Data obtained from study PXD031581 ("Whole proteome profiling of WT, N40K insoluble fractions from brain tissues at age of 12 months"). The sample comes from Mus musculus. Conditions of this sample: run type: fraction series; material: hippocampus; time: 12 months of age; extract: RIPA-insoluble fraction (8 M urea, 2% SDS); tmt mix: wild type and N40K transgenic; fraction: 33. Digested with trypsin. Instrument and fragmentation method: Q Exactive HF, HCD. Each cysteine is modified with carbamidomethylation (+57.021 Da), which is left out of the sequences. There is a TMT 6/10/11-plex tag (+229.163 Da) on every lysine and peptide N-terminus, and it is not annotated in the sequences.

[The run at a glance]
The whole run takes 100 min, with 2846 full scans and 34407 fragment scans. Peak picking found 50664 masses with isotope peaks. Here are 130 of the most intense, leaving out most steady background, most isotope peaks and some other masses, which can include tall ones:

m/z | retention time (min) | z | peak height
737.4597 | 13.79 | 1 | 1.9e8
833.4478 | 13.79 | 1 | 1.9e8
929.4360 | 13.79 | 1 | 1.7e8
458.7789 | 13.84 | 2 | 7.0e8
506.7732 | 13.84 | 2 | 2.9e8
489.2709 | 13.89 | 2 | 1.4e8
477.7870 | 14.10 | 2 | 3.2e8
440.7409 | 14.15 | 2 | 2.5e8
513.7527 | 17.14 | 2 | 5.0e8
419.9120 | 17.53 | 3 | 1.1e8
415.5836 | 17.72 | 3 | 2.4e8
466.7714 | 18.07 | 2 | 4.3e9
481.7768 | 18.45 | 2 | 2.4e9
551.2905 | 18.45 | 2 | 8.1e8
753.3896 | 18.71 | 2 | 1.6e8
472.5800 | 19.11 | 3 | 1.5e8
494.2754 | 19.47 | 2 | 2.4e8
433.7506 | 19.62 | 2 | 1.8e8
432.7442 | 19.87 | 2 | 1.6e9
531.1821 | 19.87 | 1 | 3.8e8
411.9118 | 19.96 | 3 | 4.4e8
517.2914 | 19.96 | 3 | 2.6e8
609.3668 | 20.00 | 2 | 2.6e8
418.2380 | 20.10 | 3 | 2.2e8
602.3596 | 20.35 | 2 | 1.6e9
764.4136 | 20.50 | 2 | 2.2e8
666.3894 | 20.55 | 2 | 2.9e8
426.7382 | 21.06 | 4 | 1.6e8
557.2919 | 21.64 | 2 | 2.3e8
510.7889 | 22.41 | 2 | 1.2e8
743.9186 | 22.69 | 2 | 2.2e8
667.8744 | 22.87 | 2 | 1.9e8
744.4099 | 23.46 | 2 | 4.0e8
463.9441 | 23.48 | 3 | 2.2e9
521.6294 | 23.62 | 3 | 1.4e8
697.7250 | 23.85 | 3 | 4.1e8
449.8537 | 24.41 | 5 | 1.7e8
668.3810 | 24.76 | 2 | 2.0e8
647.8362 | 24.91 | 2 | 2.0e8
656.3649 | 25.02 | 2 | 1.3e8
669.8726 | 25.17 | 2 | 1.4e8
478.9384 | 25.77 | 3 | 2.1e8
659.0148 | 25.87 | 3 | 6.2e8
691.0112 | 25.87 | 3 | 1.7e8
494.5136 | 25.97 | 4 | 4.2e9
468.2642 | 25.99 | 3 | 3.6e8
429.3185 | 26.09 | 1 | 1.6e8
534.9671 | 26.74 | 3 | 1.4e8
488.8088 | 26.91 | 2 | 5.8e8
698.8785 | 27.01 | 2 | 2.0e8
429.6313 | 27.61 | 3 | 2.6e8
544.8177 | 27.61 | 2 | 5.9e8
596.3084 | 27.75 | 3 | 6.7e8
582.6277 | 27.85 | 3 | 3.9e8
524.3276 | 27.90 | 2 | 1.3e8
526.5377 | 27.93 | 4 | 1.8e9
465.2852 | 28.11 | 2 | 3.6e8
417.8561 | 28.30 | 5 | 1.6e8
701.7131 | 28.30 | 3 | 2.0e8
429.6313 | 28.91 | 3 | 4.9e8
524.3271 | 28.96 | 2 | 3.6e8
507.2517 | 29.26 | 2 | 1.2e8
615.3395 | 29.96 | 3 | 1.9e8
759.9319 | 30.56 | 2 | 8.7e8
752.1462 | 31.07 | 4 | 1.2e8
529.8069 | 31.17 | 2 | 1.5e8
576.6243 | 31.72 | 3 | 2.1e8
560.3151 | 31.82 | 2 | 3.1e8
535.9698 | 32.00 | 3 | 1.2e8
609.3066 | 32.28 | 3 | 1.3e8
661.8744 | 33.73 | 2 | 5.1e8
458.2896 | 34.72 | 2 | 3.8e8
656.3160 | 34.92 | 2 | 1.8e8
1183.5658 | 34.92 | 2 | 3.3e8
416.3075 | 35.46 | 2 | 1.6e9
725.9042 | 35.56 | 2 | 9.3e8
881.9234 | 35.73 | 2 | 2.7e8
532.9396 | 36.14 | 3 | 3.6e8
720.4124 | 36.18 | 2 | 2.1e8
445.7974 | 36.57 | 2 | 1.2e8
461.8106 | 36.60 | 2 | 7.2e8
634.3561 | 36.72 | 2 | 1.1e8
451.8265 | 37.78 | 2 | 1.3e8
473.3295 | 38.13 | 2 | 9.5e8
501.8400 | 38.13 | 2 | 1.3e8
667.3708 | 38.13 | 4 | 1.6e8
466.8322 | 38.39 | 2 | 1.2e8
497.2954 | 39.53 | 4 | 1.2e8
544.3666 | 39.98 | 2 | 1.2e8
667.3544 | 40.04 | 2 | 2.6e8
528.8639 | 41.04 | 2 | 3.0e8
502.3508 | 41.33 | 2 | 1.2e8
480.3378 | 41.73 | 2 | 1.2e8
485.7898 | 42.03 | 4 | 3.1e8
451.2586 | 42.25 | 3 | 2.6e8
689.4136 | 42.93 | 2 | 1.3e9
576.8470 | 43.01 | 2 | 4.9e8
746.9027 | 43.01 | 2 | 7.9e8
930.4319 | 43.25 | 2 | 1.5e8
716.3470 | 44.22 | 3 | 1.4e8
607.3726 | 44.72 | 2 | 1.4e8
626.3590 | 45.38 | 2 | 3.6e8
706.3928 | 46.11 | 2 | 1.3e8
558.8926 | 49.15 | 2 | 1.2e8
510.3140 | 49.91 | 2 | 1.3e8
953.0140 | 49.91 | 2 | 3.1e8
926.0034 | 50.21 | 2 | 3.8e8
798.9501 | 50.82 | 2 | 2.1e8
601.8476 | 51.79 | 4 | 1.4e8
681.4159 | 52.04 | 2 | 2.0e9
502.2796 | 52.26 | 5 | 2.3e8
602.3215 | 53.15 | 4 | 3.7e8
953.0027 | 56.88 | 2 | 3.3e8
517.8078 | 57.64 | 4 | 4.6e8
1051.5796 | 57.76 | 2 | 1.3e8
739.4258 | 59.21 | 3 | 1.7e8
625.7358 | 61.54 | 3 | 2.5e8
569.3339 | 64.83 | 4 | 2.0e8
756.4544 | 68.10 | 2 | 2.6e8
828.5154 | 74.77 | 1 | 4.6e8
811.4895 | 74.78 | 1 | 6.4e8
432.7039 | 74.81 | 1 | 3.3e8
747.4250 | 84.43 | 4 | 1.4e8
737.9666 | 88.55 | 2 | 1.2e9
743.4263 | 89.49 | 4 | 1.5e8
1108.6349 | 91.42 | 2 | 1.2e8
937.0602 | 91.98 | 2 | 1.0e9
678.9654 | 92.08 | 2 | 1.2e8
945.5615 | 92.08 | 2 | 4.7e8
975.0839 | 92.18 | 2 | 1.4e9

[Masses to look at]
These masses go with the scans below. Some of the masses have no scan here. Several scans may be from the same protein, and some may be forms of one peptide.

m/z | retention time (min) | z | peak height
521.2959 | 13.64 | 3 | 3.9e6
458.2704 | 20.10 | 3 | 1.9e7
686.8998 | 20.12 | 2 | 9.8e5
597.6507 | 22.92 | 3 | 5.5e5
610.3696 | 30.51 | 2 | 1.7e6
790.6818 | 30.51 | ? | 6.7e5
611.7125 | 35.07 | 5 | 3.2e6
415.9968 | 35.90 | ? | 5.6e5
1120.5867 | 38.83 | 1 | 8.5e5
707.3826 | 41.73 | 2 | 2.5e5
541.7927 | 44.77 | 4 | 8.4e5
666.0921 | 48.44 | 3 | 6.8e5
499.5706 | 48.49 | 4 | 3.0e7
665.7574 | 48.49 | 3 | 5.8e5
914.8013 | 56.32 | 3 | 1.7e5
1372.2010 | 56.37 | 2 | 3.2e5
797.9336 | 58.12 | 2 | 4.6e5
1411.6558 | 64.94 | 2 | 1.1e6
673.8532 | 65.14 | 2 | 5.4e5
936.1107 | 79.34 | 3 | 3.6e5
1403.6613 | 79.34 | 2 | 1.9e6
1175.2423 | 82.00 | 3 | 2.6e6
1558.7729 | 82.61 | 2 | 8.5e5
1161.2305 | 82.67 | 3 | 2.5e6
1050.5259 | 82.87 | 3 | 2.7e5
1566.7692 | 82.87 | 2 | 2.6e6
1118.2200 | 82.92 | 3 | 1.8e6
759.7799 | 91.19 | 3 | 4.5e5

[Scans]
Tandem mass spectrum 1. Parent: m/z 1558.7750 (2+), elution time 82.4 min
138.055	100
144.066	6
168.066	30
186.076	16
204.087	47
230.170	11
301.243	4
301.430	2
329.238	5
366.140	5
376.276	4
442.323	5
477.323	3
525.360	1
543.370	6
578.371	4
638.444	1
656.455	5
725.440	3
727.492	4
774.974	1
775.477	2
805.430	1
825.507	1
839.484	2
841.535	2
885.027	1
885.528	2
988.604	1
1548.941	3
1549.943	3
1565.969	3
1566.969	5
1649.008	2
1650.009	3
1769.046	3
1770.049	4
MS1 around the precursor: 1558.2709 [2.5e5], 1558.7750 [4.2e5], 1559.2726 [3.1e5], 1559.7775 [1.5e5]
Candidate sequences:
#1 VLTLANFTTK plus an N-glycan near 1550 Da; its composition is open, taking the precursor as the M+1 isotope peak	0.90
Fragment annotation: y1 at 376.276, y2 at 477.323, y3 at 578.371, y4 at 725.440, y5 at 839.484, b1 at 329.238, b2 at 442.323, b3 at 543.370, b4 at 656.455, b5 at 727.492, b6 at 841.535, b7 at 988.604, b3-H2O at 525.360, b4-H2O at 638.444, a1 at 301.243, HexNAc fragment oxonium at 138.055, HexNAc fragment oxonium at 144.066, HexNAc-2H2O oxonium at 168.066, HexNAc-H2O oxonium at 186.076, HexNAc oxonium at 204.087, HexHexNAc oxonium at 366.140, Y1^2+ at 885.027, Y0 at 1565.969, Y1 at 1769.046, tag ion at 230.170, Y1^2+ isotope at 885.528, Y0 isotope at 1566.969, Y1 isotope at 1770.049

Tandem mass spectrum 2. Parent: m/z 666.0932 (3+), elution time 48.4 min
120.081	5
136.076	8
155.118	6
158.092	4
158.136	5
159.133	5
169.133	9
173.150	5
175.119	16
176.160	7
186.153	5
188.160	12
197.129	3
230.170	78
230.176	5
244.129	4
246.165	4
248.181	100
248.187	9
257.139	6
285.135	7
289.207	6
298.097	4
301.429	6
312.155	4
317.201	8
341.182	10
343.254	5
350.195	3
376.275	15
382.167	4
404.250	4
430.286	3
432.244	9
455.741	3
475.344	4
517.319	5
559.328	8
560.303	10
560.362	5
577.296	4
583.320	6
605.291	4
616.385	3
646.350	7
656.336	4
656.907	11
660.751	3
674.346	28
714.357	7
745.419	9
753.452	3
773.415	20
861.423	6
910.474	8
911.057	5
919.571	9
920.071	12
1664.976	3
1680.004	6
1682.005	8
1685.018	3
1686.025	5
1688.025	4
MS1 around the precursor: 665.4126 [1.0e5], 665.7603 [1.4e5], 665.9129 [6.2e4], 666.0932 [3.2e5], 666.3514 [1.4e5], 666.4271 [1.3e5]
Candidate sequences:
#1 SISVYRDKLVK isolated at M+1	0.85
Fragment annotation: y1 at 376.275, y2 at 475.344, y10^3+ at 560.362, b1 at 317.201, b2 at 430.286, b3 at 517.319, b4 at 616.385, a1 at 289.207, Imm-Y at 136.076, tag ion at 230.170

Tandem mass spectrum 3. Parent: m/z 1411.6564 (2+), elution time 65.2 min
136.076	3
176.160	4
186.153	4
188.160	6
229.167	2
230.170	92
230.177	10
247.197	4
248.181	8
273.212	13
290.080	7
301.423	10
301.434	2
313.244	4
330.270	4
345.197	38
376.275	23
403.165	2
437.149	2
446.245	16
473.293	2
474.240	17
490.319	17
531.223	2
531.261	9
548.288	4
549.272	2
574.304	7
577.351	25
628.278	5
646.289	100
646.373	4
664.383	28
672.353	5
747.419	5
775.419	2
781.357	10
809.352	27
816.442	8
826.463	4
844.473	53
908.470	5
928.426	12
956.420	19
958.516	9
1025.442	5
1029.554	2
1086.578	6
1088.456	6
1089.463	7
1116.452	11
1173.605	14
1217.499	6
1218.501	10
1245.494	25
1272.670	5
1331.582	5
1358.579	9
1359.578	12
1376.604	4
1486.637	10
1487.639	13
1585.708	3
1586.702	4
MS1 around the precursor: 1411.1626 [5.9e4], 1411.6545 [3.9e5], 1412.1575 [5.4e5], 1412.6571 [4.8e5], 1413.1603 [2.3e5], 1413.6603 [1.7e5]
Candidate sequences:
#1 DEGDYFCELQVSGANPM[Oxidation]SSNK	0.99
Fragment annotation: y1 at 376.275, y2 at 490.319, y3 at 577.351, y4 at 664.383, y6 at 908.470, b1 at 345.197, b2 at 474.240, b3 at 531.261, b4 at 646.289, b5 at 809.352, b6 at 956.420, b7 at 1116.452, b8 at 1245.494, b9 at 1358.579, b10 at 1486.637, b11 at 1585.708, y2-NH3 at 473.293, y4-H2O at 646.373, y5-CH4SO at 747.419, y6-CH4SO at 844.473, y7-CH4SO at 958.516, y8-CH4SO at 1029.554, y9-CH4SO at 1086.578, y10-CH4SO at 1173.605, y11-CH4SO at 1272.670, b4-H2O at 628.278, a2 at 446.245, a5 at 781.357, a6 at 928.426, a7 at 1088.456, a8 at 1217.499, int. CE at 290.080, int. CEL at 403.165, int. FCE at 437.149, int. CELQ at 531.223, Imm-Y at 136.076, tag ion at 230.170, a7 isotope at 1089.463, b9 isotope at 1359.578, b10 isotope at 1487.639, b11 isotope at 1586.702

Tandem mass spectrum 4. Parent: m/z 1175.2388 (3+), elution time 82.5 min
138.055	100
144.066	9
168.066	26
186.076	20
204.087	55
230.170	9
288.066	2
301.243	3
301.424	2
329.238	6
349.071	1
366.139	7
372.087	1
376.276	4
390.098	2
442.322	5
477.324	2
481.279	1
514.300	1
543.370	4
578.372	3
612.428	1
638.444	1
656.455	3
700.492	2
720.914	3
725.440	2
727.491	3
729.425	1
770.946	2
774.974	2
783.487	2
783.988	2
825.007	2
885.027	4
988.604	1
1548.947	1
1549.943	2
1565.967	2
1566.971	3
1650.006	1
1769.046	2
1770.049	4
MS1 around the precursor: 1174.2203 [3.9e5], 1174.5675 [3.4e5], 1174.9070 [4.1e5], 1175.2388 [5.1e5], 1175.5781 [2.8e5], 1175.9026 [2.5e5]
Candidate sequences:
#1 VLTLANFTTK, glycosylated (about 1956 Da of glycan, composition uncertain), taking the precursor as the M+2 isotope peak	0.90
Fragment annotation: y1 at 376.276, y2 at 477.324, y3 at 578.372, y4 at 725.440, b1 at 329.238, b2 at 442.322, b3 at 543.370, b4 at 656.455, b5 at 727.491, b7 at 988.604, b4-H2O at 638.444, a1 at 301.243, HexNAc fragment oxonium at 138.055, HexNAc fragment oxonium at 144.066, HexNAc-2H2O oxonium at 168.066, HexNAc-H2O oxonium at 186.076, HexNAc oxonium at 204.087, HexHexNAc oxonium at 366.139, Y0^2+ at 783.487, Y1^2+ at 885.027, Y0 at 1565.967, Y1 at 1769.046, tag ion at 230.170, Y0^2+ isotope at 783.988, Y0 isotope at 1566.971, Y1 isotope at 1770.049

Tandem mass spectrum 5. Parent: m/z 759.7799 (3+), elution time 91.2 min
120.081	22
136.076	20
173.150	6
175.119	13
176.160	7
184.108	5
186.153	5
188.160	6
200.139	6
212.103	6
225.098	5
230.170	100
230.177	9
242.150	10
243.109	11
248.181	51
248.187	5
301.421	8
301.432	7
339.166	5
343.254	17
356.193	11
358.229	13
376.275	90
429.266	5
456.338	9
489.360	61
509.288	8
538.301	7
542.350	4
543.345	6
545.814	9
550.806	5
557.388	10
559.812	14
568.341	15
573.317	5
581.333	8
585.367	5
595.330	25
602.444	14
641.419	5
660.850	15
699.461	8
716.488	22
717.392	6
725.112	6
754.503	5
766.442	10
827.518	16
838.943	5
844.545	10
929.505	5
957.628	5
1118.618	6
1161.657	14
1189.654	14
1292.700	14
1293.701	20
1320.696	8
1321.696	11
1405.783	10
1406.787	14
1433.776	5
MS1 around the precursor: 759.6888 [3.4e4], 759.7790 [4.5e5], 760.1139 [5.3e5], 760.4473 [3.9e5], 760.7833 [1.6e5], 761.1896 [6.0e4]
Candidate sequences:
#1 QARPTYATAMLQNLLK	0.99
Fragment annotation: y1 at 376.275, y2 at 489.360, y3 at 602.444, y4 at 716.488, y5 at 844.545, y6 at 957.628, b1 at 358.229, b2 at 429.266, b3 at 585.367, b7^2+ at 509.288, b8 at 1118.618, b8^2+ at 559.812, b9 at 1189.654, b9^2+ at 595.330, b10 at 1320.696, b10^2+ at 660.850, b11 at 1433.776, b11^2+ at 717.392, y4-NH3 at 699.461, y5-NH3 at 827.518, b3-NH3 at 568.341, b5-NH3 at 766.442, b6-NH3 at 929.505, b8-H2O^2+ at 550.806, a9 at 1161.657, a10 at 1292.700, a11 at 1405.783, int. LQ at 242.150, int. QN at 243.109, int. LQN at 356.193, Imm-Y at 136.076, tag ion at 230.170, a10 isotope at 1293.701, b10 isotope at 1321.696, a11 isotope at 1406.787

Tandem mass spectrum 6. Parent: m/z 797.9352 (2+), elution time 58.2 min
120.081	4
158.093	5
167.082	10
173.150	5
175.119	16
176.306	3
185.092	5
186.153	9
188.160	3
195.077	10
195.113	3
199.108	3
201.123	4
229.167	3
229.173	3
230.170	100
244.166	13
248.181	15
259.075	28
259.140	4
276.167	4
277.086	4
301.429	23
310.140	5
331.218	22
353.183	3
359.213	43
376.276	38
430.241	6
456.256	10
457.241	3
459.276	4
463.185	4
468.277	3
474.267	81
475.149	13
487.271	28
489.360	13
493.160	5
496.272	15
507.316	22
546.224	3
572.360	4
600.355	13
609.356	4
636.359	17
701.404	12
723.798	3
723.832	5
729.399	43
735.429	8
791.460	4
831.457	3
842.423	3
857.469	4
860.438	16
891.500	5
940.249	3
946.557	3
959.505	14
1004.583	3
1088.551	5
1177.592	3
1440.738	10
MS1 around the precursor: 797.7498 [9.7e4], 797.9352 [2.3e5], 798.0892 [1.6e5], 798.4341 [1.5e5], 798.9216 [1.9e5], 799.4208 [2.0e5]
Candidate sequences:
#1 EQLEMVEMK	0.99
Fragment annotation: y1 at 376.276, y2 at 507.316, y3 at 636.359, y4 at 735.429, b1 at 359.213, b2 at 487.271, b3 at 600.355, b4 at 729.399, b5 at 860.438, b6 at 959.505, b7 at 1088.551, b5-H2O at 842.423, a1 at 331.218, a2 at 459.276, a3 at 572.360, a4 at 701.404, tag ion at 230.170

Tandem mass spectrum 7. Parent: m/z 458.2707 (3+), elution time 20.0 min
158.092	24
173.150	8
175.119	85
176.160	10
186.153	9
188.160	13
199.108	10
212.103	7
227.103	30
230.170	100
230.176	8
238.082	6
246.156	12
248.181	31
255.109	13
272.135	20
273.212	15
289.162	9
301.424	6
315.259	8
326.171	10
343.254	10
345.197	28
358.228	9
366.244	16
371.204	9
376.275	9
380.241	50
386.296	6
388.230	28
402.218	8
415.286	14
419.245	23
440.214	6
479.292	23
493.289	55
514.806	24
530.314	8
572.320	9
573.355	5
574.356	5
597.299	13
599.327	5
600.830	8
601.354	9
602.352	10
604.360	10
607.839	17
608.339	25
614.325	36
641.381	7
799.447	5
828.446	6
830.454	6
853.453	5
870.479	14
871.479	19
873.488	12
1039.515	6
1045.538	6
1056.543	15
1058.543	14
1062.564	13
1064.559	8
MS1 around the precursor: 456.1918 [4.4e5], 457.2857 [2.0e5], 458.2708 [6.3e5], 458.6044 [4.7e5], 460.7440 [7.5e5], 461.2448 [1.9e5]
Candidate sequences:
#1 DGKPEVNR	0.99
Fragment annotation: y1 at 175.119, y2 at 289.162, y3 at 388.230, y5 at 614.325, y7^2+ at 514.806, b1 at 345.197, b2 at 402.218, b3^2+ at 380.241, b5^2+ at 493.289, y1-NH3 at 158.092, y2-NH3 at 272.135, y3-NH3 at 371.204, y5-NH3 at 597.299, int. PEV at 326.171, int. PEVN at 440.214, int. GKPE at 641.381, tag ion at 230.170

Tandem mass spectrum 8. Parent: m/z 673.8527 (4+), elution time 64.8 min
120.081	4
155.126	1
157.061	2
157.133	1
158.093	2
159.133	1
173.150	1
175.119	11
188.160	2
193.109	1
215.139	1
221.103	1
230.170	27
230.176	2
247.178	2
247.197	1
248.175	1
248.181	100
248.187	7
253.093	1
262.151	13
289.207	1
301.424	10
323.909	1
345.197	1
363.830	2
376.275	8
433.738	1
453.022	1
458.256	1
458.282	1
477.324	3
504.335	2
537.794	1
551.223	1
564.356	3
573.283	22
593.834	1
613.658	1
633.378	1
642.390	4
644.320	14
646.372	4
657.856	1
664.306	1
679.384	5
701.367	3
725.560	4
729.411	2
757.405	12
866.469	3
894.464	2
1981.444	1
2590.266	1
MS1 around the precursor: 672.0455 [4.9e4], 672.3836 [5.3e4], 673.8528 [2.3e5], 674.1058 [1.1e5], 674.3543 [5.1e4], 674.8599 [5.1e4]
Candidate sequences:
#1 NNDALHMSLESLICESRDK isolated at M+2	0.85
Fragment annotation: y1 at 376.275, b2 at 458.256, b3 at 573.283, b4 at 644.320, b5 at 757.405, b6 at 894.464, a5 at 729.411, a6 at 866.469, tag ion at 230.170

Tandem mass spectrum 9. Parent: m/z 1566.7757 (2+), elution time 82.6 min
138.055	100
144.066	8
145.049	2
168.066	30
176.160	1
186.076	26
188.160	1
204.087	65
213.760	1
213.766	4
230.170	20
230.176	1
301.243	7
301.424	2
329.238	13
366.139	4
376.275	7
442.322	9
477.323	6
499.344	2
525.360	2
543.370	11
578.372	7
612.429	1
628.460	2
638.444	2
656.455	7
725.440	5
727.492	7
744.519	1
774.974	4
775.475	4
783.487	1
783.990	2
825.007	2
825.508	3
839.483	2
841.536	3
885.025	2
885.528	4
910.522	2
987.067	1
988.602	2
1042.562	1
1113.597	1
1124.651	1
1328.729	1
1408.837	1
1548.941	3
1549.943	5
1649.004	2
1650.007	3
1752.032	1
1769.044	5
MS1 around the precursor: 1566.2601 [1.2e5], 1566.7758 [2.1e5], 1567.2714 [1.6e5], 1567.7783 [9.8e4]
Candidate sequences:
#1 VLTLANFTTK carrying about 1566 Da of N-glycan of unsettled composition, taking the precursor as the M+1 isotope peak	0.90
Fragment annotation: y1 at 376.275, y2 at 477.323, y3 at 578.372, y4 at 725.440, y5 at 839.483, y6 at 910.522, y8 at 1124.651, b1 at 329.238, b2 at 442.322, b3 at 543.370, b4 at 656.455, b5 at 727.492, b6 at 841.536, b7 at 988.602, b3-H2O at 525.360, b4-H2O at 638.444, a1 at 301.243, a4 at 628.460, HexNAc fragment oxonium at 138.055, HexNAc fragment oxonium at 144.066, HexNAc-2H2O oxonium at 168.066, HexNAc-H2O oxonium at 186.076, HexNAc oxonium at 204.087, HexHexNAc oxonium at 366.139, Y0^2+ at 783.487, Y1^2+ at 885.025, Y1 at 1769.044, tag ion at 230.170, Y0^2+ isotope at 783.990, Y1^2+ isotope at 885.528

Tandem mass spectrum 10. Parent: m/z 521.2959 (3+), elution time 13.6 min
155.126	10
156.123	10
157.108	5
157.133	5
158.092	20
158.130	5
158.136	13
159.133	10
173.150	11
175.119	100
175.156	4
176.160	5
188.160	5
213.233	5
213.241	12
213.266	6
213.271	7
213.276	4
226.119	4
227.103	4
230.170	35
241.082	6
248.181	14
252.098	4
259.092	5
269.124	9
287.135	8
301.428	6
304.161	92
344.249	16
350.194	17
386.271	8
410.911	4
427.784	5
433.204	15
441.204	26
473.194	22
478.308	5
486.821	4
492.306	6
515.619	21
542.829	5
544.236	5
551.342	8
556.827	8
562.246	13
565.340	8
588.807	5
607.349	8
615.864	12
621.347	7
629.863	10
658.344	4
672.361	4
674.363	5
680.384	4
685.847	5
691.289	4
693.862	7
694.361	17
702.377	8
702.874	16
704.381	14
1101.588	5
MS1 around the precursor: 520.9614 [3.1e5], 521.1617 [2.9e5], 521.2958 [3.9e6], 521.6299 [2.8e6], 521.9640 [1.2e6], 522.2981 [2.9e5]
Candidate sequences:
#1 RKQEEEER	0.99
Fragment annotation: y1 at 175.119, y2 at 304.161, y3 at 433.204, y4 at 562.246, y5 at 691.289, y7^2+ at 588.807, b1 at 386.271, b5^2+ at 565.340, b6^2+ at 629.863, y1-H2O at 157.108, y1-NH3 at 158.092, y2-NH3 at 287.135, y4-H2O at 544.236, b3-NH3^2+ at 427.784, b4-NH3^2+ at 492.306, b5-NH3^2+ at 556.827, b6-NH3^2+ at 621.347, p-NH3^3+ at 515.619, int. EE-H2O at 241.082, int. EE at 259.092, tag ion at 230.170

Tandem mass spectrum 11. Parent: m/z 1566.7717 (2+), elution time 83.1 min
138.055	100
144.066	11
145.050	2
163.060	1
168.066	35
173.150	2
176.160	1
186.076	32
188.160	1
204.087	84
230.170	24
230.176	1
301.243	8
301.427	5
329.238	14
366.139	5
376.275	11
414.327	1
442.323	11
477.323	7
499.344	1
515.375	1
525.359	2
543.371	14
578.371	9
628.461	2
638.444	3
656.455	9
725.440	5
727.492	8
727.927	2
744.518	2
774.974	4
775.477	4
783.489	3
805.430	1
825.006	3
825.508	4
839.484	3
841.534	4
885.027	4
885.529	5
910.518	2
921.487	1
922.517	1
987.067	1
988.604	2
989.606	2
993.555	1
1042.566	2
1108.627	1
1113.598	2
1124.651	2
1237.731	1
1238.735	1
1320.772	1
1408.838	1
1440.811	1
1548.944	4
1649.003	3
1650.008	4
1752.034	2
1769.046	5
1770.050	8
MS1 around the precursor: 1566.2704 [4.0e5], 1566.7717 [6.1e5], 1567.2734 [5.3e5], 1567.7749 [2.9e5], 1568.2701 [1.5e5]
Candidate sequences:
#1 VLTLANFTTK, glycosylated (about 1566 Da of glycan, composition uncertain), taking the precursor as the M+1 isotope peak	0.90
Fragment annotation: y1 at 376.275, y2 at 477.323, y3 at 578.371, y4 at 725.440, y5 at 839.484, y6 at 910.518, y8 at 1124.651, y9 at 1237.731, b1 at 329.238, b2 at 442.323, b3 at 543.371, b4 at 656.455, b5 at 727.492, b6 at 841.534, b7 at 988.604, b3-H2O at 525.359, b4-H2O at 638.444, a1 at 301.243, a2 at 414.327, a3 at 515.375, a4 at 628.461, HexNAc fragment oxonium at 138.055, HexNAc fragment oxonium at 144.066, HexNAc-2H2O oxonium at 168.066, HexNAc-H2O oxonium at 186.076, HexNAc oxonium at 204.087, HexHexNAc oxonium at 366.139, Y0^2+ at 783.489, Y1^2+ at 885.027, Y1 at 1769.046, tag ion at 230.170, Y1^2+ isotope at 885.529, b7 isotope at 989.606, y9 isotope at 1238.735, Y1 isotope at 1770.050

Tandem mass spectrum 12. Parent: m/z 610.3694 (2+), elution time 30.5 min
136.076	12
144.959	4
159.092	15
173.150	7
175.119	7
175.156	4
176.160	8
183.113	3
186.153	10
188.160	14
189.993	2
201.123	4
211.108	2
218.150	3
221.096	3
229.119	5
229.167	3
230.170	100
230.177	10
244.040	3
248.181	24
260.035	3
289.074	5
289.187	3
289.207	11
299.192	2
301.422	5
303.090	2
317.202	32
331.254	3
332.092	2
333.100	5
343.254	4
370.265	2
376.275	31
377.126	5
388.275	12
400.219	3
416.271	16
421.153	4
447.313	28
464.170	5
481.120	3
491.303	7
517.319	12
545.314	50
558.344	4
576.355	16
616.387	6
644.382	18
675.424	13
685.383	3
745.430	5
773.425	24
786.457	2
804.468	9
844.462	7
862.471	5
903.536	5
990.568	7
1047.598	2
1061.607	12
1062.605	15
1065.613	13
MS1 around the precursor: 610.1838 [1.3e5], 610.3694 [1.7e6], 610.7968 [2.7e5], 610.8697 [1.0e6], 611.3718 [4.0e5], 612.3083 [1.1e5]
Candidate sequences:
#1 SVEVEAK	0.99
Fragment annotation: y1 at 376.275, y2 at 447.313, y3 at 576.355, y4 at 675.424, y5 at 804.468, y6 at 903.536, b1 at 317.202, b2 at 416.271, b3 at 545.314, b4 at 644.382, b5 at 773.425, b6 at 844.462, y3-H2O at 558.344, y5-H2O at 786.457, a1 at 289.207, a2 at 388.275, a3 at 517.319, a4 at 616.387, a5 at 745.430, int. VE-CO at 201.123, int. VE-H2O at 211.108, int. VE at 229.119, tag ion at 230.170

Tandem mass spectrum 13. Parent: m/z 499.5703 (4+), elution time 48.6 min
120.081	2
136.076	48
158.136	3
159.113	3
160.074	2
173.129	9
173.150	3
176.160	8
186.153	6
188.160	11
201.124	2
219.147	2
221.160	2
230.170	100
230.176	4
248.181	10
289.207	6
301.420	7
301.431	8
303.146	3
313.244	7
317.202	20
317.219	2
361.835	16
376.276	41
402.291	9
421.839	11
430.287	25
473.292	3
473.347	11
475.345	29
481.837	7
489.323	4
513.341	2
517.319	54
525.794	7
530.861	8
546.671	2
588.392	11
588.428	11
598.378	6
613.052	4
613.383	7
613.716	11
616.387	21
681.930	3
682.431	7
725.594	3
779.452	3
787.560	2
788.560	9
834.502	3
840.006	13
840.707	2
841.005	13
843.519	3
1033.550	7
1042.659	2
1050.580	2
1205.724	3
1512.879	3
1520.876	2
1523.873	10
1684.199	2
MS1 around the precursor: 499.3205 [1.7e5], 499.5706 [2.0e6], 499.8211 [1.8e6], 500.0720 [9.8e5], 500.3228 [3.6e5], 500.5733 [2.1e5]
Candidate sequences:
#1 SISVYRDKLVK	0.99
Fragment annotation: y1 at 376.276, y2 at 475.345, y3 at 588.428, y4^2+ at 473.347, y5^2+ at 530.861, b1 at 317.202, b2 at 430.287, b3 at 517.319, b4 at 616.387, b5 at 779.452, b7 at 1050.580, b7^2+ at 525.794, y7-NH3^2+ at 681.930, b4-H2O at 598.378, b7-NH3 at 1033.550, a1 at 289.207, a2 at 402.291, a3 at 489.323, a4 at 588.392, int. IS-CO at 173.129, int. IS at 201.124, int. DK at 473.292, Imm-Y at 136.076, tag ion at 230.170

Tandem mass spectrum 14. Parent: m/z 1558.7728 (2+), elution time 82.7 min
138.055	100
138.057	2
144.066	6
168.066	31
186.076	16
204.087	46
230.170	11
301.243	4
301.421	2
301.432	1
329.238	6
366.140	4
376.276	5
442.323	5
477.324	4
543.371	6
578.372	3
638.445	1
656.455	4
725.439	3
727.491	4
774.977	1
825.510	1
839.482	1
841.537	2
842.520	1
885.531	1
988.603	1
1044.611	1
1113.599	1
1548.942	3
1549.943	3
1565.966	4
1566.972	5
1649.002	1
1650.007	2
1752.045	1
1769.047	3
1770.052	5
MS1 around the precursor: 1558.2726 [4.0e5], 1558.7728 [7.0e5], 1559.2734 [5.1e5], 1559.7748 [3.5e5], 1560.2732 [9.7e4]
Candidate sequences:
#1 VLTLANFTTK with an N-glycan of about 1550 Da, composition not settled, taking the precursor as the M+1 isotope peak	0.90
Fragment annotation: y1 at 376.276, y2 at 477.324, y3 at 578.372, y4 at 725.439, y5 at 839.482, b1 at 329.238, b2 at 442.323, b3 at 543.371, b4 at 656.455, b5 at 727.491, b6 at 841.537, b7 at 988.603, b4-H2O at 638.445, a1 at 301.243, HexNAc fragment oxonium at 138.055, HexNAc fragment oxonium at 144.066, HexNAc-2H2O oxonium at 168.066, HexNAc-H2O oxonium at 186.076, HexNAc oxonium at 204.087, HexHexNAc oxonium at 366.140, Y0 at 1565.966, Y1 at 1769.047, tag ion at 230.170, Y0 isotope at 1566.972, Y1 isotope at 1770.052

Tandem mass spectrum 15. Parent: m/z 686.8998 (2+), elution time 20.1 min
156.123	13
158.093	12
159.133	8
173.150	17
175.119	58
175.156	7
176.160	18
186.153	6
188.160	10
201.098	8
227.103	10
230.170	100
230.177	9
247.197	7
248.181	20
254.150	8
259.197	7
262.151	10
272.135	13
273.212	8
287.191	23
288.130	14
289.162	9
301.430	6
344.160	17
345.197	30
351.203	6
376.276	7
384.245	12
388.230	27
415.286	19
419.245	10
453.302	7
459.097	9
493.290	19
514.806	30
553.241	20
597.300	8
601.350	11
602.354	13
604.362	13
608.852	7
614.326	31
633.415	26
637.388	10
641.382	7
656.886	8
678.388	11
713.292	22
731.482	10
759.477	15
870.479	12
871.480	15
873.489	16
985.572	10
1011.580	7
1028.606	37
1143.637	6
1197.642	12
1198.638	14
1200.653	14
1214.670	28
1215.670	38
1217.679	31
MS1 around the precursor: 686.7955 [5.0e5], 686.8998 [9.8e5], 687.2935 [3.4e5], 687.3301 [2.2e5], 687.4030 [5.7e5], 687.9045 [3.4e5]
The same neutral mass as scan 7, at another charge and at about the same time. Recurring here: scan 7's b1, b5^2+, y1, y2, y3, y5 and y7^2+.
Candidate sequences:
#1 DGKPEVNR	0.98
Fragment annotation: y1 at 175.119, y2 at 289.162, y3 at 388.230, y5 at 614.326, y7 at 1028.606, y7^2+ at 514.806, b1 at 345.197, b3 at 759.477, b5 at 985.572, b5^2+ at 493.290, y1-NH3 at 158.093, y2-NH3 at 272.135, y5-NH3 at 597.300, y7-NH3 at 1011.580, a3 at 731.482, p-NH3^2+ at 678.388, int. GKPE at 641.382, tag ion at 230.170

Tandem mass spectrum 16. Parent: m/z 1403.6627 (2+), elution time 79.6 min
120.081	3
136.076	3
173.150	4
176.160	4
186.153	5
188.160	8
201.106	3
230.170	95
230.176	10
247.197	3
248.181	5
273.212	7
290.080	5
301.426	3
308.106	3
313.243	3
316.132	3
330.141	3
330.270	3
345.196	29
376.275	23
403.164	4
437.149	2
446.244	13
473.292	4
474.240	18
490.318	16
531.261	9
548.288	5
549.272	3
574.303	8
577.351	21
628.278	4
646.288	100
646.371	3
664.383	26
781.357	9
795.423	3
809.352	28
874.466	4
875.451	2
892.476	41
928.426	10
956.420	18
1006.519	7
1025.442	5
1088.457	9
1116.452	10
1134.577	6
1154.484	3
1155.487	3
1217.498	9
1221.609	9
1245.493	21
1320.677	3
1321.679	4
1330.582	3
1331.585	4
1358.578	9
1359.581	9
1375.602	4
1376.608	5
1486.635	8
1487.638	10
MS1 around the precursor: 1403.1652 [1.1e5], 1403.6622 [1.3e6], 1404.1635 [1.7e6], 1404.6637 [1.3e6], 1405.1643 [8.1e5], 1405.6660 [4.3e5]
Relative to scan 3, the neutral mass is about 15.99 Da lighter. Shared peaks include that scan's b7, b8, b9, b10, y1, y2, y3 and y4. Moved by the same mass: scan 3's y6 to 892.476.
Candidate sequences:
#1 DEGDYFCELQVSGANPMSSNK	0.99
Fragment annotation: y1 at 376.275, y2 at 490.318, y3 at 577.351, y4 at 664.383, y5 at 795.423, y6 at 892.476, y7 at 1006.519, y9 at 1134.577, y10 at 1221.609, y11 at 1320.677, b1 at 345.196, b2 at 474.240, b3 at 531.261, b4 at 646.288, b5 at 809.352, b6 at 956.420, b7 at 1116.452, b8 at 1245.493, b9 at 1358.578, b10 at 1486.635, y2-NH3 at 473.292, y4-H2O at 646.371, y6-H2O at 874.466, y6-NH3 at 875.451, b4-H2O at 628.278, a2 at 446.244, a5 at 781.357, a6 at 928.426, a7 at 1088.457, a8 at 1217.498, a9 at 1330.582, int. CE at 290.080, int. FC at 308.106, int. PMS at 316.132, int. SGAN at 330.141, int. CEL at 403.164, int. FCE at 437.149, Imm-F at 120.081, Imm-Y at 136.076, tag ion at 230.170, y11 isotope at 1321.679, a9 isotope at 1331.585, b9 isotope at 1359.581, b10 isotope at 1487.638

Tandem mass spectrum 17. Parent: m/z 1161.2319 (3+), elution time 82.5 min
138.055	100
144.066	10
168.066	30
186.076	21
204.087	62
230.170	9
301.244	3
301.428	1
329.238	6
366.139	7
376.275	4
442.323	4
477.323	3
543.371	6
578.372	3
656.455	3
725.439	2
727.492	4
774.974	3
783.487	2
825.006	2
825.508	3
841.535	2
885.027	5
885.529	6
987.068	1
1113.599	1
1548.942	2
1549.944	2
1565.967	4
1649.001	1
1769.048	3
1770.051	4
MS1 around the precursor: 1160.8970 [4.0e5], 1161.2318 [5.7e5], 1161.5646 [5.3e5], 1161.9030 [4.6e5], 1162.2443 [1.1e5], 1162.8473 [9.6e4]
Candidate sequences:
#1 VLTLANFTTK, glycosylated (about 1915 Da of glycan, composition uncertain), taking the precursor as the M+1 isotope peak	0.90
Fragment annotation: y1 at 376.275, y2 at 477.323, y3 at 578.372, y4 at 725.439, b1 at 329.238, b2 at 442.323, b3 at 543.371, b4 at 656.455, b5 at 727.492, b6 at 841.535, a1 at 301.244, HexNAc fragment oxonium at 138.055, HexNAc fragment oxonium at 144.066, HexNAc-2H2O oxonium at 168.066, HexNAc-H2O oxonium at 186.076, HexNAc oxonium at 204.087, HexHexNAc oxonium at 366.139, Y0^2+ at 783.487, Y1^2+ at 885.027, Y0 at 1565.967, Y1 at 1769.048, tag ion at 230.170, Y1^2+ isotope at 885.529, Y1 isotope at 1770.051

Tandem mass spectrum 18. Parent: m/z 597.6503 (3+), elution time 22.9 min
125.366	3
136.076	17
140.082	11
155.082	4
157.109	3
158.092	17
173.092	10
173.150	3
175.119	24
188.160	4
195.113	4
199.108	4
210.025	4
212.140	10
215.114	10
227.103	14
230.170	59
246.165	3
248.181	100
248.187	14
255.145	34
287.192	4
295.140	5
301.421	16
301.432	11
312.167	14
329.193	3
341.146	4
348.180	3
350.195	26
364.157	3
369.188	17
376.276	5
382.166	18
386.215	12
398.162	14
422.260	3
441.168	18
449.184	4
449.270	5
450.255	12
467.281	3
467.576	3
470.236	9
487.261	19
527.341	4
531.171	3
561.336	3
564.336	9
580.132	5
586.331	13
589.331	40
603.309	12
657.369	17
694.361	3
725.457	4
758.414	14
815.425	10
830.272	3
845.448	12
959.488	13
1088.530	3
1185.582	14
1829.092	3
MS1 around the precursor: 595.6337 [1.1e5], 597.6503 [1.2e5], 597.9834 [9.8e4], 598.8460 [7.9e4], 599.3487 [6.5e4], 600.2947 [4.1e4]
Candidate sequences:
#1 GYRPENSTAVTGGPR	0.99
Fragment annotation: y1 at 175.119, y3 at 329.193, y4 at 386.215, y5 at 487.261, y6 at 586.331, y7 at 657.369, y8 at 758.414, y9 at 845.448, y10 at 959.488, y11 at 1088.530, y12 at 1185.582, b1 at 287.192, b2 at 450.255, b9^2+ at 603.309, y1-H2O at 157.109, y1-NH3 at 158.092, y2-NH3 at 255.145, y3-NH3 at 312.167, y4-NH3 at 369.188, y5-NH3 at 470.236, b3-NH3 at 589.331, b5-NH3 at 815.425, b11-H2O^2+ at 694.361, a2 at 422.260, int. GP at 155.082, int. TA at 173.092, int. PE-CO at 199.108, int. PE at 227.103, int. PEN at 341.146, Imm-Y at 136.076, tag ion at 230.170

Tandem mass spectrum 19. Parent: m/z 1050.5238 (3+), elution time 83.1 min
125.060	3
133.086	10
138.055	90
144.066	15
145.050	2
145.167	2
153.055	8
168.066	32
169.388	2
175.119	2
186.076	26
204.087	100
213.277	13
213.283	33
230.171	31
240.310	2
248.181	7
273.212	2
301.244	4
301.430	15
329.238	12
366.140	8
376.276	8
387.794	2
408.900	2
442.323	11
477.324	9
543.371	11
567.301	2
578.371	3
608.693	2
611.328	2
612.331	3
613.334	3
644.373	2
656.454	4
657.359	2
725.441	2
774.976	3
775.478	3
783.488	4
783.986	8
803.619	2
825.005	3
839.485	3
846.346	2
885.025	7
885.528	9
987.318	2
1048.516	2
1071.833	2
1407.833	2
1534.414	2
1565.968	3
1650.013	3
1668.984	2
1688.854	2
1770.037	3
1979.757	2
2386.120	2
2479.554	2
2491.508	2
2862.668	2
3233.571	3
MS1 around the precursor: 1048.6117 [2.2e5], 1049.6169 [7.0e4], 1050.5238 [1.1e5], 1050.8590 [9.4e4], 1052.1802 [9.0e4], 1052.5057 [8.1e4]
Candidate sequences:
#1 VLTLANFTTK with an N-glycan of about 1582 Da, composition not settled, taking the precursor as the M+2 isotope peak	0.90
Fragment annotation: y1 at 376.276, y2 at 477.324, y3 at 578.371, y4 at 725.441, y5 at 839.485, b1 at 329.238, b2 at 442.323, b3 at 543.371, b4 at 656.454, a1 at 301.244, HexNAc fragment oxonium at 138.055, HexNAc fragment oxonium at 144.066, HexNAc-2H2O oxonium at 168.066, HexNAc-H2O oxonium at 186.076, HexNAc oxonium at 204.087, HexHexNAc oxonium at 366.140, Y0^2+ at 783.488, Y1^2+ at 885.025, Y0 at 1565.968, tag ion at 230.171, Y1^2+ isotope at 885.528

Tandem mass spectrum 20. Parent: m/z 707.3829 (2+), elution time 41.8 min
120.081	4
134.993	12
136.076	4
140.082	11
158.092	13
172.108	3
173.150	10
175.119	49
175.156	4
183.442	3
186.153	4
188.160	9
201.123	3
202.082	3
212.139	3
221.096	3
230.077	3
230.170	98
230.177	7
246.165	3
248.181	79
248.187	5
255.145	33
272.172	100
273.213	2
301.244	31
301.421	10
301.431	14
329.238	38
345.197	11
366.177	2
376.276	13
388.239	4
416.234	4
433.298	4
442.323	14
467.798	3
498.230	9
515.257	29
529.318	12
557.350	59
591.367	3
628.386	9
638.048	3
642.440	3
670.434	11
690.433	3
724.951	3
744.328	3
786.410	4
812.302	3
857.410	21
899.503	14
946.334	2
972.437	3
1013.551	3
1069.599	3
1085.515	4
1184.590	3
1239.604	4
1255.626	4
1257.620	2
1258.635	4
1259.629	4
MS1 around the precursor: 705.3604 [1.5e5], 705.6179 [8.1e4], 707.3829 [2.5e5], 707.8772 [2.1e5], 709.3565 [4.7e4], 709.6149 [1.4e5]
Candidate sequences:
#1 VLDINDNEPR	0.99
Fragment annotation: y1 at 175.119, y2 at 272.172, y4 at 515.257, y6 at 744.328, y7 at 857.410, y8 at 972.437, y9 at 1085.515, b1 at 329.238, b2 at 442.323, b3 at 557.350, b4 at 670.434, b6 at 899.503, b7 at 1013.551, y1-NH3 at 158.092, y2-NH3 at 255.145, y4-NH3 at 498.230, a1 at 301.244, a4 at 642.440, int. ND-CO at 202.082, int. ND at 230.077, tag ion at 230.170

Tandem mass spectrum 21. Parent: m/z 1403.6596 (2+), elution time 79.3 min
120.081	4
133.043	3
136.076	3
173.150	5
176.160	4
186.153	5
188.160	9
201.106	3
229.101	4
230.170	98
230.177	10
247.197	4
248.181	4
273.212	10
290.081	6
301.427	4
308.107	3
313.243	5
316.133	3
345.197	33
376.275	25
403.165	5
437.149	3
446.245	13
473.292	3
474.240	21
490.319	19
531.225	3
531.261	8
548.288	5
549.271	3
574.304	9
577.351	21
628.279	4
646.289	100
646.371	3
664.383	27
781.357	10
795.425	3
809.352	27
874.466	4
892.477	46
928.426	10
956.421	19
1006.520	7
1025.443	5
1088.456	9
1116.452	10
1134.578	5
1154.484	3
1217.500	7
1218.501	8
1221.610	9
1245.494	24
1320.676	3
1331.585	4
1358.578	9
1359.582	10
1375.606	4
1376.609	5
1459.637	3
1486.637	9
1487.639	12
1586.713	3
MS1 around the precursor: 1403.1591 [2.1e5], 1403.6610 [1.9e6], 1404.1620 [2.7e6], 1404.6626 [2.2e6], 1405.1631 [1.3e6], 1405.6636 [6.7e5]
Same precursor as scan 16 and at about the same time. The peaks in common include that scan's y3, y4, y5, y6, y7, y9, y10 and y11.
Candidate sequences:
#1 DEGDYFCELQVSGANPMSSNK	0.99
Fragment annotation: y1 at 376.275, y2 at 490.319, y3 at 577.351, y4 at 664.383, y5 at 795.425, y6 at 892.477, y7 at 1006.520, y9 at 1134.578, y10 at 1221.610, y11 at 1320.676, b1 at 345.197, b2 at 474.240, b3 at 531.261, b4 at 646.289, b5 at 809.352, b6 at 956.421, b7 at 1116.452, b8 at 1245.494, b9 at 1358.578, b10 at 1486.637, y2-NH3 at 473.292, y4-H2O at 646.371, y6-H2O at 874.466, b4-H2O at 628.279, a2 at 446.245, a5 at 781.357, a6 at 928.426, a7 at 1088.456, a8 at 1217.500, int. PM-CO at 201.106, int. PM at 229.101, int. CE at 290.081, int. FC at 308.107, int. PMS at 316.133, int. CEL at 403.165, int. FCE at 437.149, int. CELQ at 531.225, Imm-F at 120.081, Imm-C(cam) at 133.043, Imm-Y at 136.076, tag ion at 230.170, a8 isotope at 1218.501, b9 isotope at 1359.582, b10 isotope at 1487.639

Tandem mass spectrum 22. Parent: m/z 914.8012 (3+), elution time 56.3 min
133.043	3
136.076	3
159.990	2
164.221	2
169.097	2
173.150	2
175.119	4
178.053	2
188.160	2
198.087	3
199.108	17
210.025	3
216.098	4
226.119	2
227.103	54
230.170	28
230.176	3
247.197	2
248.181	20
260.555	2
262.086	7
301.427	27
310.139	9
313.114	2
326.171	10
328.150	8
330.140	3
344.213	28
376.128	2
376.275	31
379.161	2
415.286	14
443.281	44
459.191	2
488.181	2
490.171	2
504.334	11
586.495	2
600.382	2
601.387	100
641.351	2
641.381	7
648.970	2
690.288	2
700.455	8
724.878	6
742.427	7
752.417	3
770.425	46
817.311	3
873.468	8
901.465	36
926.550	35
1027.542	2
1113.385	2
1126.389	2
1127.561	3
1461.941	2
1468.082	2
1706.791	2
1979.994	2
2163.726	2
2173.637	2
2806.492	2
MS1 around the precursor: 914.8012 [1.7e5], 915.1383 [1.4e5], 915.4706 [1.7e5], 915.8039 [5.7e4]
Candidate sequences:
#1 NVPTEMPETCSQNVPEVPQK	0.99
Fragment annotation: y1 at 376.275, y2 at 504.334, y3 at 601.387, y4 at 700.455, y6 at 926.550, b1 at 344.213, b2 at 443.281, b4 at 641.381, b5 at 770.425, b6 at 901.465, b8 at 1127.561, b5-H2O at 752.417, a2 at 415.286, a5 at 742.427, a6 at 873.468, int. SQ-H2O at 198.087, int. PT at 199.108, int. SQ at 216.098, int. PQ at 226.119, int. PE at 227.103, int. TC at 262.086, int. PTE-H2O at 310.139, int. VPE at 326.171, int. PTE at 328.150, int. SQN at 330.140, int. CSQ at 376.128, int. PTEM at 459.191, int. PETC at 488.181, int. CSQN at 490.171, Imm-C(cam) at 133.043, tag ion at 230.170

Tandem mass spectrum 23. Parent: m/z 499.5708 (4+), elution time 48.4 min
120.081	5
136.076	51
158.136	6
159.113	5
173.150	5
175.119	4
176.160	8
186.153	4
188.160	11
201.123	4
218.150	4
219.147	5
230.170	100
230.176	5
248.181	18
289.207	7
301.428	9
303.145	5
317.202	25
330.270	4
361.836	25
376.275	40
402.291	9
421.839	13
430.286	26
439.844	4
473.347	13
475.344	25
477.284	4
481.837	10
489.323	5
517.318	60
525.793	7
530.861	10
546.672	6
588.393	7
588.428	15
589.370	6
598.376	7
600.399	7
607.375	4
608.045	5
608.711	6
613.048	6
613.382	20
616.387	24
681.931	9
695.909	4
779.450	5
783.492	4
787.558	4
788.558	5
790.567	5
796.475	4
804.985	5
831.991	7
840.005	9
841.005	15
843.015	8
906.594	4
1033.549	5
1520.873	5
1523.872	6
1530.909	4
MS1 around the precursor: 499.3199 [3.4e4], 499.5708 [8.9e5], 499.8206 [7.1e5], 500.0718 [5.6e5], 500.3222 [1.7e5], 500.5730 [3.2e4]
The same precursor as scan 13 and at about the same time. Shared peaks include scan 13's b4, b5, b7^2+, y1, y2, y3, y4^2+ and y5^2+.
Candidate sequences:
#1 SISVYRDKLVK	0.99
Fragment annotation: y1 at 376.275, y2 at 475.344, y3 at 588.428, y4^2+ at 473.347, y5^2+ at 530.861, y9^2+ at 783.492, b1 at 317.202, b2 at 430.286, b3 at 517.318, b4 at 616.387, b5 at 779.450, b7^2+ at 525.793, y6-NH3^2+ at 600.399, y7-NH3^2+ at 681.931, b4-H2O at 598.376, b7-NH3 at 1033.549, b8-NH3^2+ at 695.909, a1 at 289.207, a2 at 402.291, a3 at 489.323, a4 at 588.393, int. IS at 201.123, Imm-Y at 136.076, tag ion at 230.170

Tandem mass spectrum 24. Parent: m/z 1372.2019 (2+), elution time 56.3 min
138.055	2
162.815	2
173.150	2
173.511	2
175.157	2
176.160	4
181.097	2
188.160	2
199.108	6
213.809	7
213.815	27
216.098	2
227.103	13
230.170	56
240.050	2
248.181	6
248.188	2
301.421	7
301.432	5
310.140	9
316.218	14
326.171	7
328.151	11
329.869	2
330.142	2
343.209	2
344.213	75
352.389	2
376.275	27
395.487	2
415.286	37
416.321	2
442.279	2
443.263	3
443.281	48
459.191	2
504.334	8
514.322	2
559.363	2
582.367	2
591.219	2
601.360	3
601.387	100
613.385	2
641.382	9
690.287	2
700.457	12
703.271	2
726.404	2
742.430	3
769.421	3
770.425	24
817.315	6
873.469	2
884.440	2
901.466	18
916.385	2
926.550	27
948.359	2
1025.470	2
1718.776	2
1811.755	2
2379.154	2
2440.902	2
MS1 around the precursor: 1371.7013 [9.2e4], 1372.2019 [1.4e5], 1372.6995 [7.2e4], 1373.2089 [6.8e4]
Candidate sequences:
#1 NVPTEMPETCSQNVPEVPQK isolated at M+1	0.90
#2 NVPTEMPETCSQN[Deamidated]VPEVPQK	0.05
A deamidated peptide is hard to tell from a heavier isotope of the unmodified one.
Fragment annotation for the leading candidate: y1 at 376.275, y2 at 504.334, y3 at 601.387, y4 at 700.457, y6 at 926.550, b1 at 344.213, b2 at 443.281, b4 at 641.382, b5 at 770.425, b6 at 901.466, b6-NH3 at 884.440, a1 at 316.218, a2 at 415.286, a4 at 613.385, a5 at 742.430, a6 at 873.469, int. PT-H2O at 181.097, int. PT at 199.108, int. SQ at 216.098, int. PE at 227.103, int. PTE-H2O at 310.140, int. VPE at 326.171, int. PTE at 328.151, int. SQN at 330.142, int. PTEM at 459.191, int. PETCSQ at 703.271, tag ion at 230.170

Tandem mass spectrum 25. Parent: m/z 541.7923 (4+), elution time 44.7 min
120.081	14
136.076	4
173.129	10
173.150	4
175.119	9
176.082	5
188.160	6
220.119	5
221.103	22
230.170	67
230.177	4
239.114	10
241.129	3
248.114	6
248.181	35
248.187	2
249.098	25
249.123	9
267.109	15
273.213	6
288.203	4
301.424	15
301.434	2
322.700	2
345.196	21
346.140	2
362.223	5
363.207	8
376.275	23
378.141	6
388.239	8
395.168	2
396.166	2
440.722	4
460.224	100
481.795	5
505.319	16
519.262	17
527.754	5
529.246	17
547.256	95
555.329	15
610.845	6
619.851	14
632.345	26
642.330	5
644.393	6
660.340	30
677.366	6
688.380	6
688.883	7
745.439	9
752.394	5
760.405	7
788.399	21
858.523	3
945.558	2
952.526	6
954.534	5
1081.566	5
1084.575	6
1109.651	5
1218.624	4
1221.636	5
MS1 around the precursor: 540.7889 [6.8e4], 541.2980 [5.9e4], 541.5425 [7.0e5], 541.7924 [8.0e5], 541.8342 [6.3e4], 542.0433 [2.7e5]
Candidate sequences:
#1 DN[Deamidated]SIQHEFSLTREK isolated at M+1	0.90
Fragment annotation: y1 at 376.275, y2 at 505.319, y6^2+ at 481.795, y7 at 1109.651, y7^2+ at 555.329, y8^2+ at 619.851, y9^2+ at 688.380, b1 at 345.196, b2 at 460.224, b3 at 547.256, b4 at 660.340, b5 at 788.399, b7^2+ at 527.754, y3-NH3 at 644.393, y3-NH3^2+ at 322.700, y4-NH3 at 745.439, y5-NH3 at 858.523, y6-NH3 at 945.558, y8-H2O^2+ at 610.845, b3-H2O at 529.246, b4-H2O at 642.330, a3 at 519.262, a4 at 632.345, a5 at 760.405, int. HE-CO at 239.114, int. HE-H2O at 249.098, int. HE at 267.109, int. QHE at 395.168, Imm-F at 120.081, tag ion at 230.170, y9^2+ isotope at 688.883

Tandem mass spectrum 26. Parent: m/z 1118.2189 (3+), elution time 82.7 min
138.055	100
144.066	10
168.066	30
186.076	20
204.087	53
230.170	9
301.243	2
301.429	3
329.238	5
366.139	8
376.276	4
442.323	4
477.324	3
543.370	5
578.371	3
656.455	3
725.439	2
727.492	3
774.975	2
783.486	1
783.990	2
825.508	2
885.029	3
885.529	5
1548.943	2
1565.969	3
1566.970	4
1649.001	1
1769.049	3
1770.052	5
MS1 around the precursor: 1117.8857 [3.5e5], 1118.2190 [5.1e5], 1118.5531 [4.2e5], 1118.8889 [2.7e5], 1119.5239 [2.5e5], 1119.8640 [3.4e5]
Candidate sequences:
#1 VLTLANFTTK plus an N-glycan near 1785 Da; its composition is open, taking the precursor as the M+2 isotope peak	0.90
Fragment annotation: y1 at 376.276, y2 at 477.324, y3 at 578.371, y4 at 725.439, b1 at 329.238, b2 at 442.323, b3 at 543.370, b4 at 656.455, b5 at 727.492, a1 at 301.243, HexNAc fragment oxonium at 138.055, HexNAc fragment oxonium at 144.066, HexNAc-2H2O oxonium at 168.066, HexNAc-H2O oxonium at 186.076, HexNAc oxonium at 204.087, HexHexNAc oxonium at 366.139, Y0^2+ at 783.486, Y1^2+ at 885.029, Y0 at 1565.969, Y1 at 1769.049, tag ion at 230.170, Y0^2+ isotope at 783.990, Y1^2+ isotope at 885.529, Y0 isotope at 1566.970, Y1 isotope at 1770.052

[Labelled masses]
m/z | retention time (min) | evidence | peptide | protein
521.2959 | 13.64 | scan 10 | RKQEEEER | Myo6
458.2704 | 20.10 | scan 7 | DGKPEVNR | Myo6
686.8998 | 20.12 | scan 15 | DGKPEVNR | Myo6
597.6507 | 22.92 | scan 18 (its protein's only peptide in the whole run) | GYRPENSTAVTGGPR | Ascc2 (rests on one peptide)
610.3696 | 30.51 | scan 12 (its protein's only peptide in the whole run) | SVEVEAK | Gabrd (rests on one peptide)
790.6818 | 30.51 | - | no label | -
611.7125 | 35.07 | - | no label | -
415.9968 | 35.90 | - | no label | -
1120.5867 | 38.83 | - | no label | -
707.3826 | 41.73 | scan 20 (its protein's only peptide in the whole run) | VLDINDNEPR | Cdh19 (rests on one peptide)
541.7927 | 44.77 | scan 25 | DN[Deamidated]SIQHEFSLTREK isolated at M+1 | Thy1
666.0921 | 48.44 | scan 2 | SISVYRDKLVK isolated at M+1 | Thy1
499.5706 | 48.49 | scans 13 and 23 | SISVYRDKLVK | Thy1
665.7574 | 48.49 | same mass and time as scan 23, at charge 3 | SISVYRDKLVK | Thy1
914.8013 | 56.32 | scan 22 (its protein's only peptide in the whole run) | NVPTEMPETCSQNVPEVPQK | Sash1 (rests on one peptide)
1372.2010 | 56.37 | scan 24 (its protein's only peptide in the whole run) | NVPTEMPETCSQNVPEVPQK isolated at M+1 | Sash1 (rests on one peptide)
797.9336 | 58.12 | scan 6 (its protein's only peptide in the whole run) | EQLEMVEMK | Prx (rests on one peptide)
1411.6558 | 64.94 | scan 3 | DEGDYFCELQVSGANPM[Oxidation]SSNK | Thy1
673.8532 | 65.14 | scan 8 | NNDALHMSLESLICESRDK isolated at M+2 | Myo6
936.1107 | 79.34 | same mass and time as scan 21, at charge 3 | DEGDYFCELQVSGANPMSSNK | Thy1
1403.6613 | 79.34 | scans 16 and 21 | DEGDYFCELQVSGANPMSSNK | Thy1
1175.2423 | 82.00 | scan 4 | VLTLANFTTK carrying about 1956 Da of N-glycan of unsettled composition, taking the precursor as the M+2 isotope peak | Thy1
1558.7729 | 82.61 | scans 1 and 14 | VLTLANFTTK carrying about 1550 Da of N-glycan of unsettled composition, taking the precursor as the M+1 isotope peak | Thy1
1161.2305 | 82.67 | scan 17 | VLTLANFTTK plus an N-glycan near 1915 Da; its composition is open, taking the precursor as the M+1 isotope peak | Thy1
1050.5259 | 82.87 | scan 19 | VLTLANFTTK, glycosylated (about 1582 Da of glycan, composition uncertain), taking the precursor as the M+2 isotope peak | Thy1
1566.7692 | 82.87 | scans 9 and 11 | VLTLANFTTK with an N-glycan of about 1566 Da, composition not settled, taking the precursor as the M+1 isotope peak | Thy1
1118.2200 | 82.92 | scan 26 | VLTLANFTTK carrying about 1785 Da of N-glycan of unsettled composition, taking the precursor as the M+2 isotope peak | Thy1
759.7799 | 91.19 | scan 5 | QARPTYATAMLQNLLK | Myo6

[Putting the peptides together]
- Scans 1, 2, 3, 4, 9, 11, 13, 14, 16, 17, 19, 21, 23, 25 and 26: 4 peptides of Thy-1 membrane glycoprotein (Thy1, P01831). These scans cover residues 46-59 and 89-130 of its 162 residues.
- Scans 5, 7, 8, 10 and 15: 4 peptides of Unconventional myosin-VI (Myo6, Q64331). These scans cover residues 597-615, 862-869, 964-971 and 1247-1262 of its 1262 residues.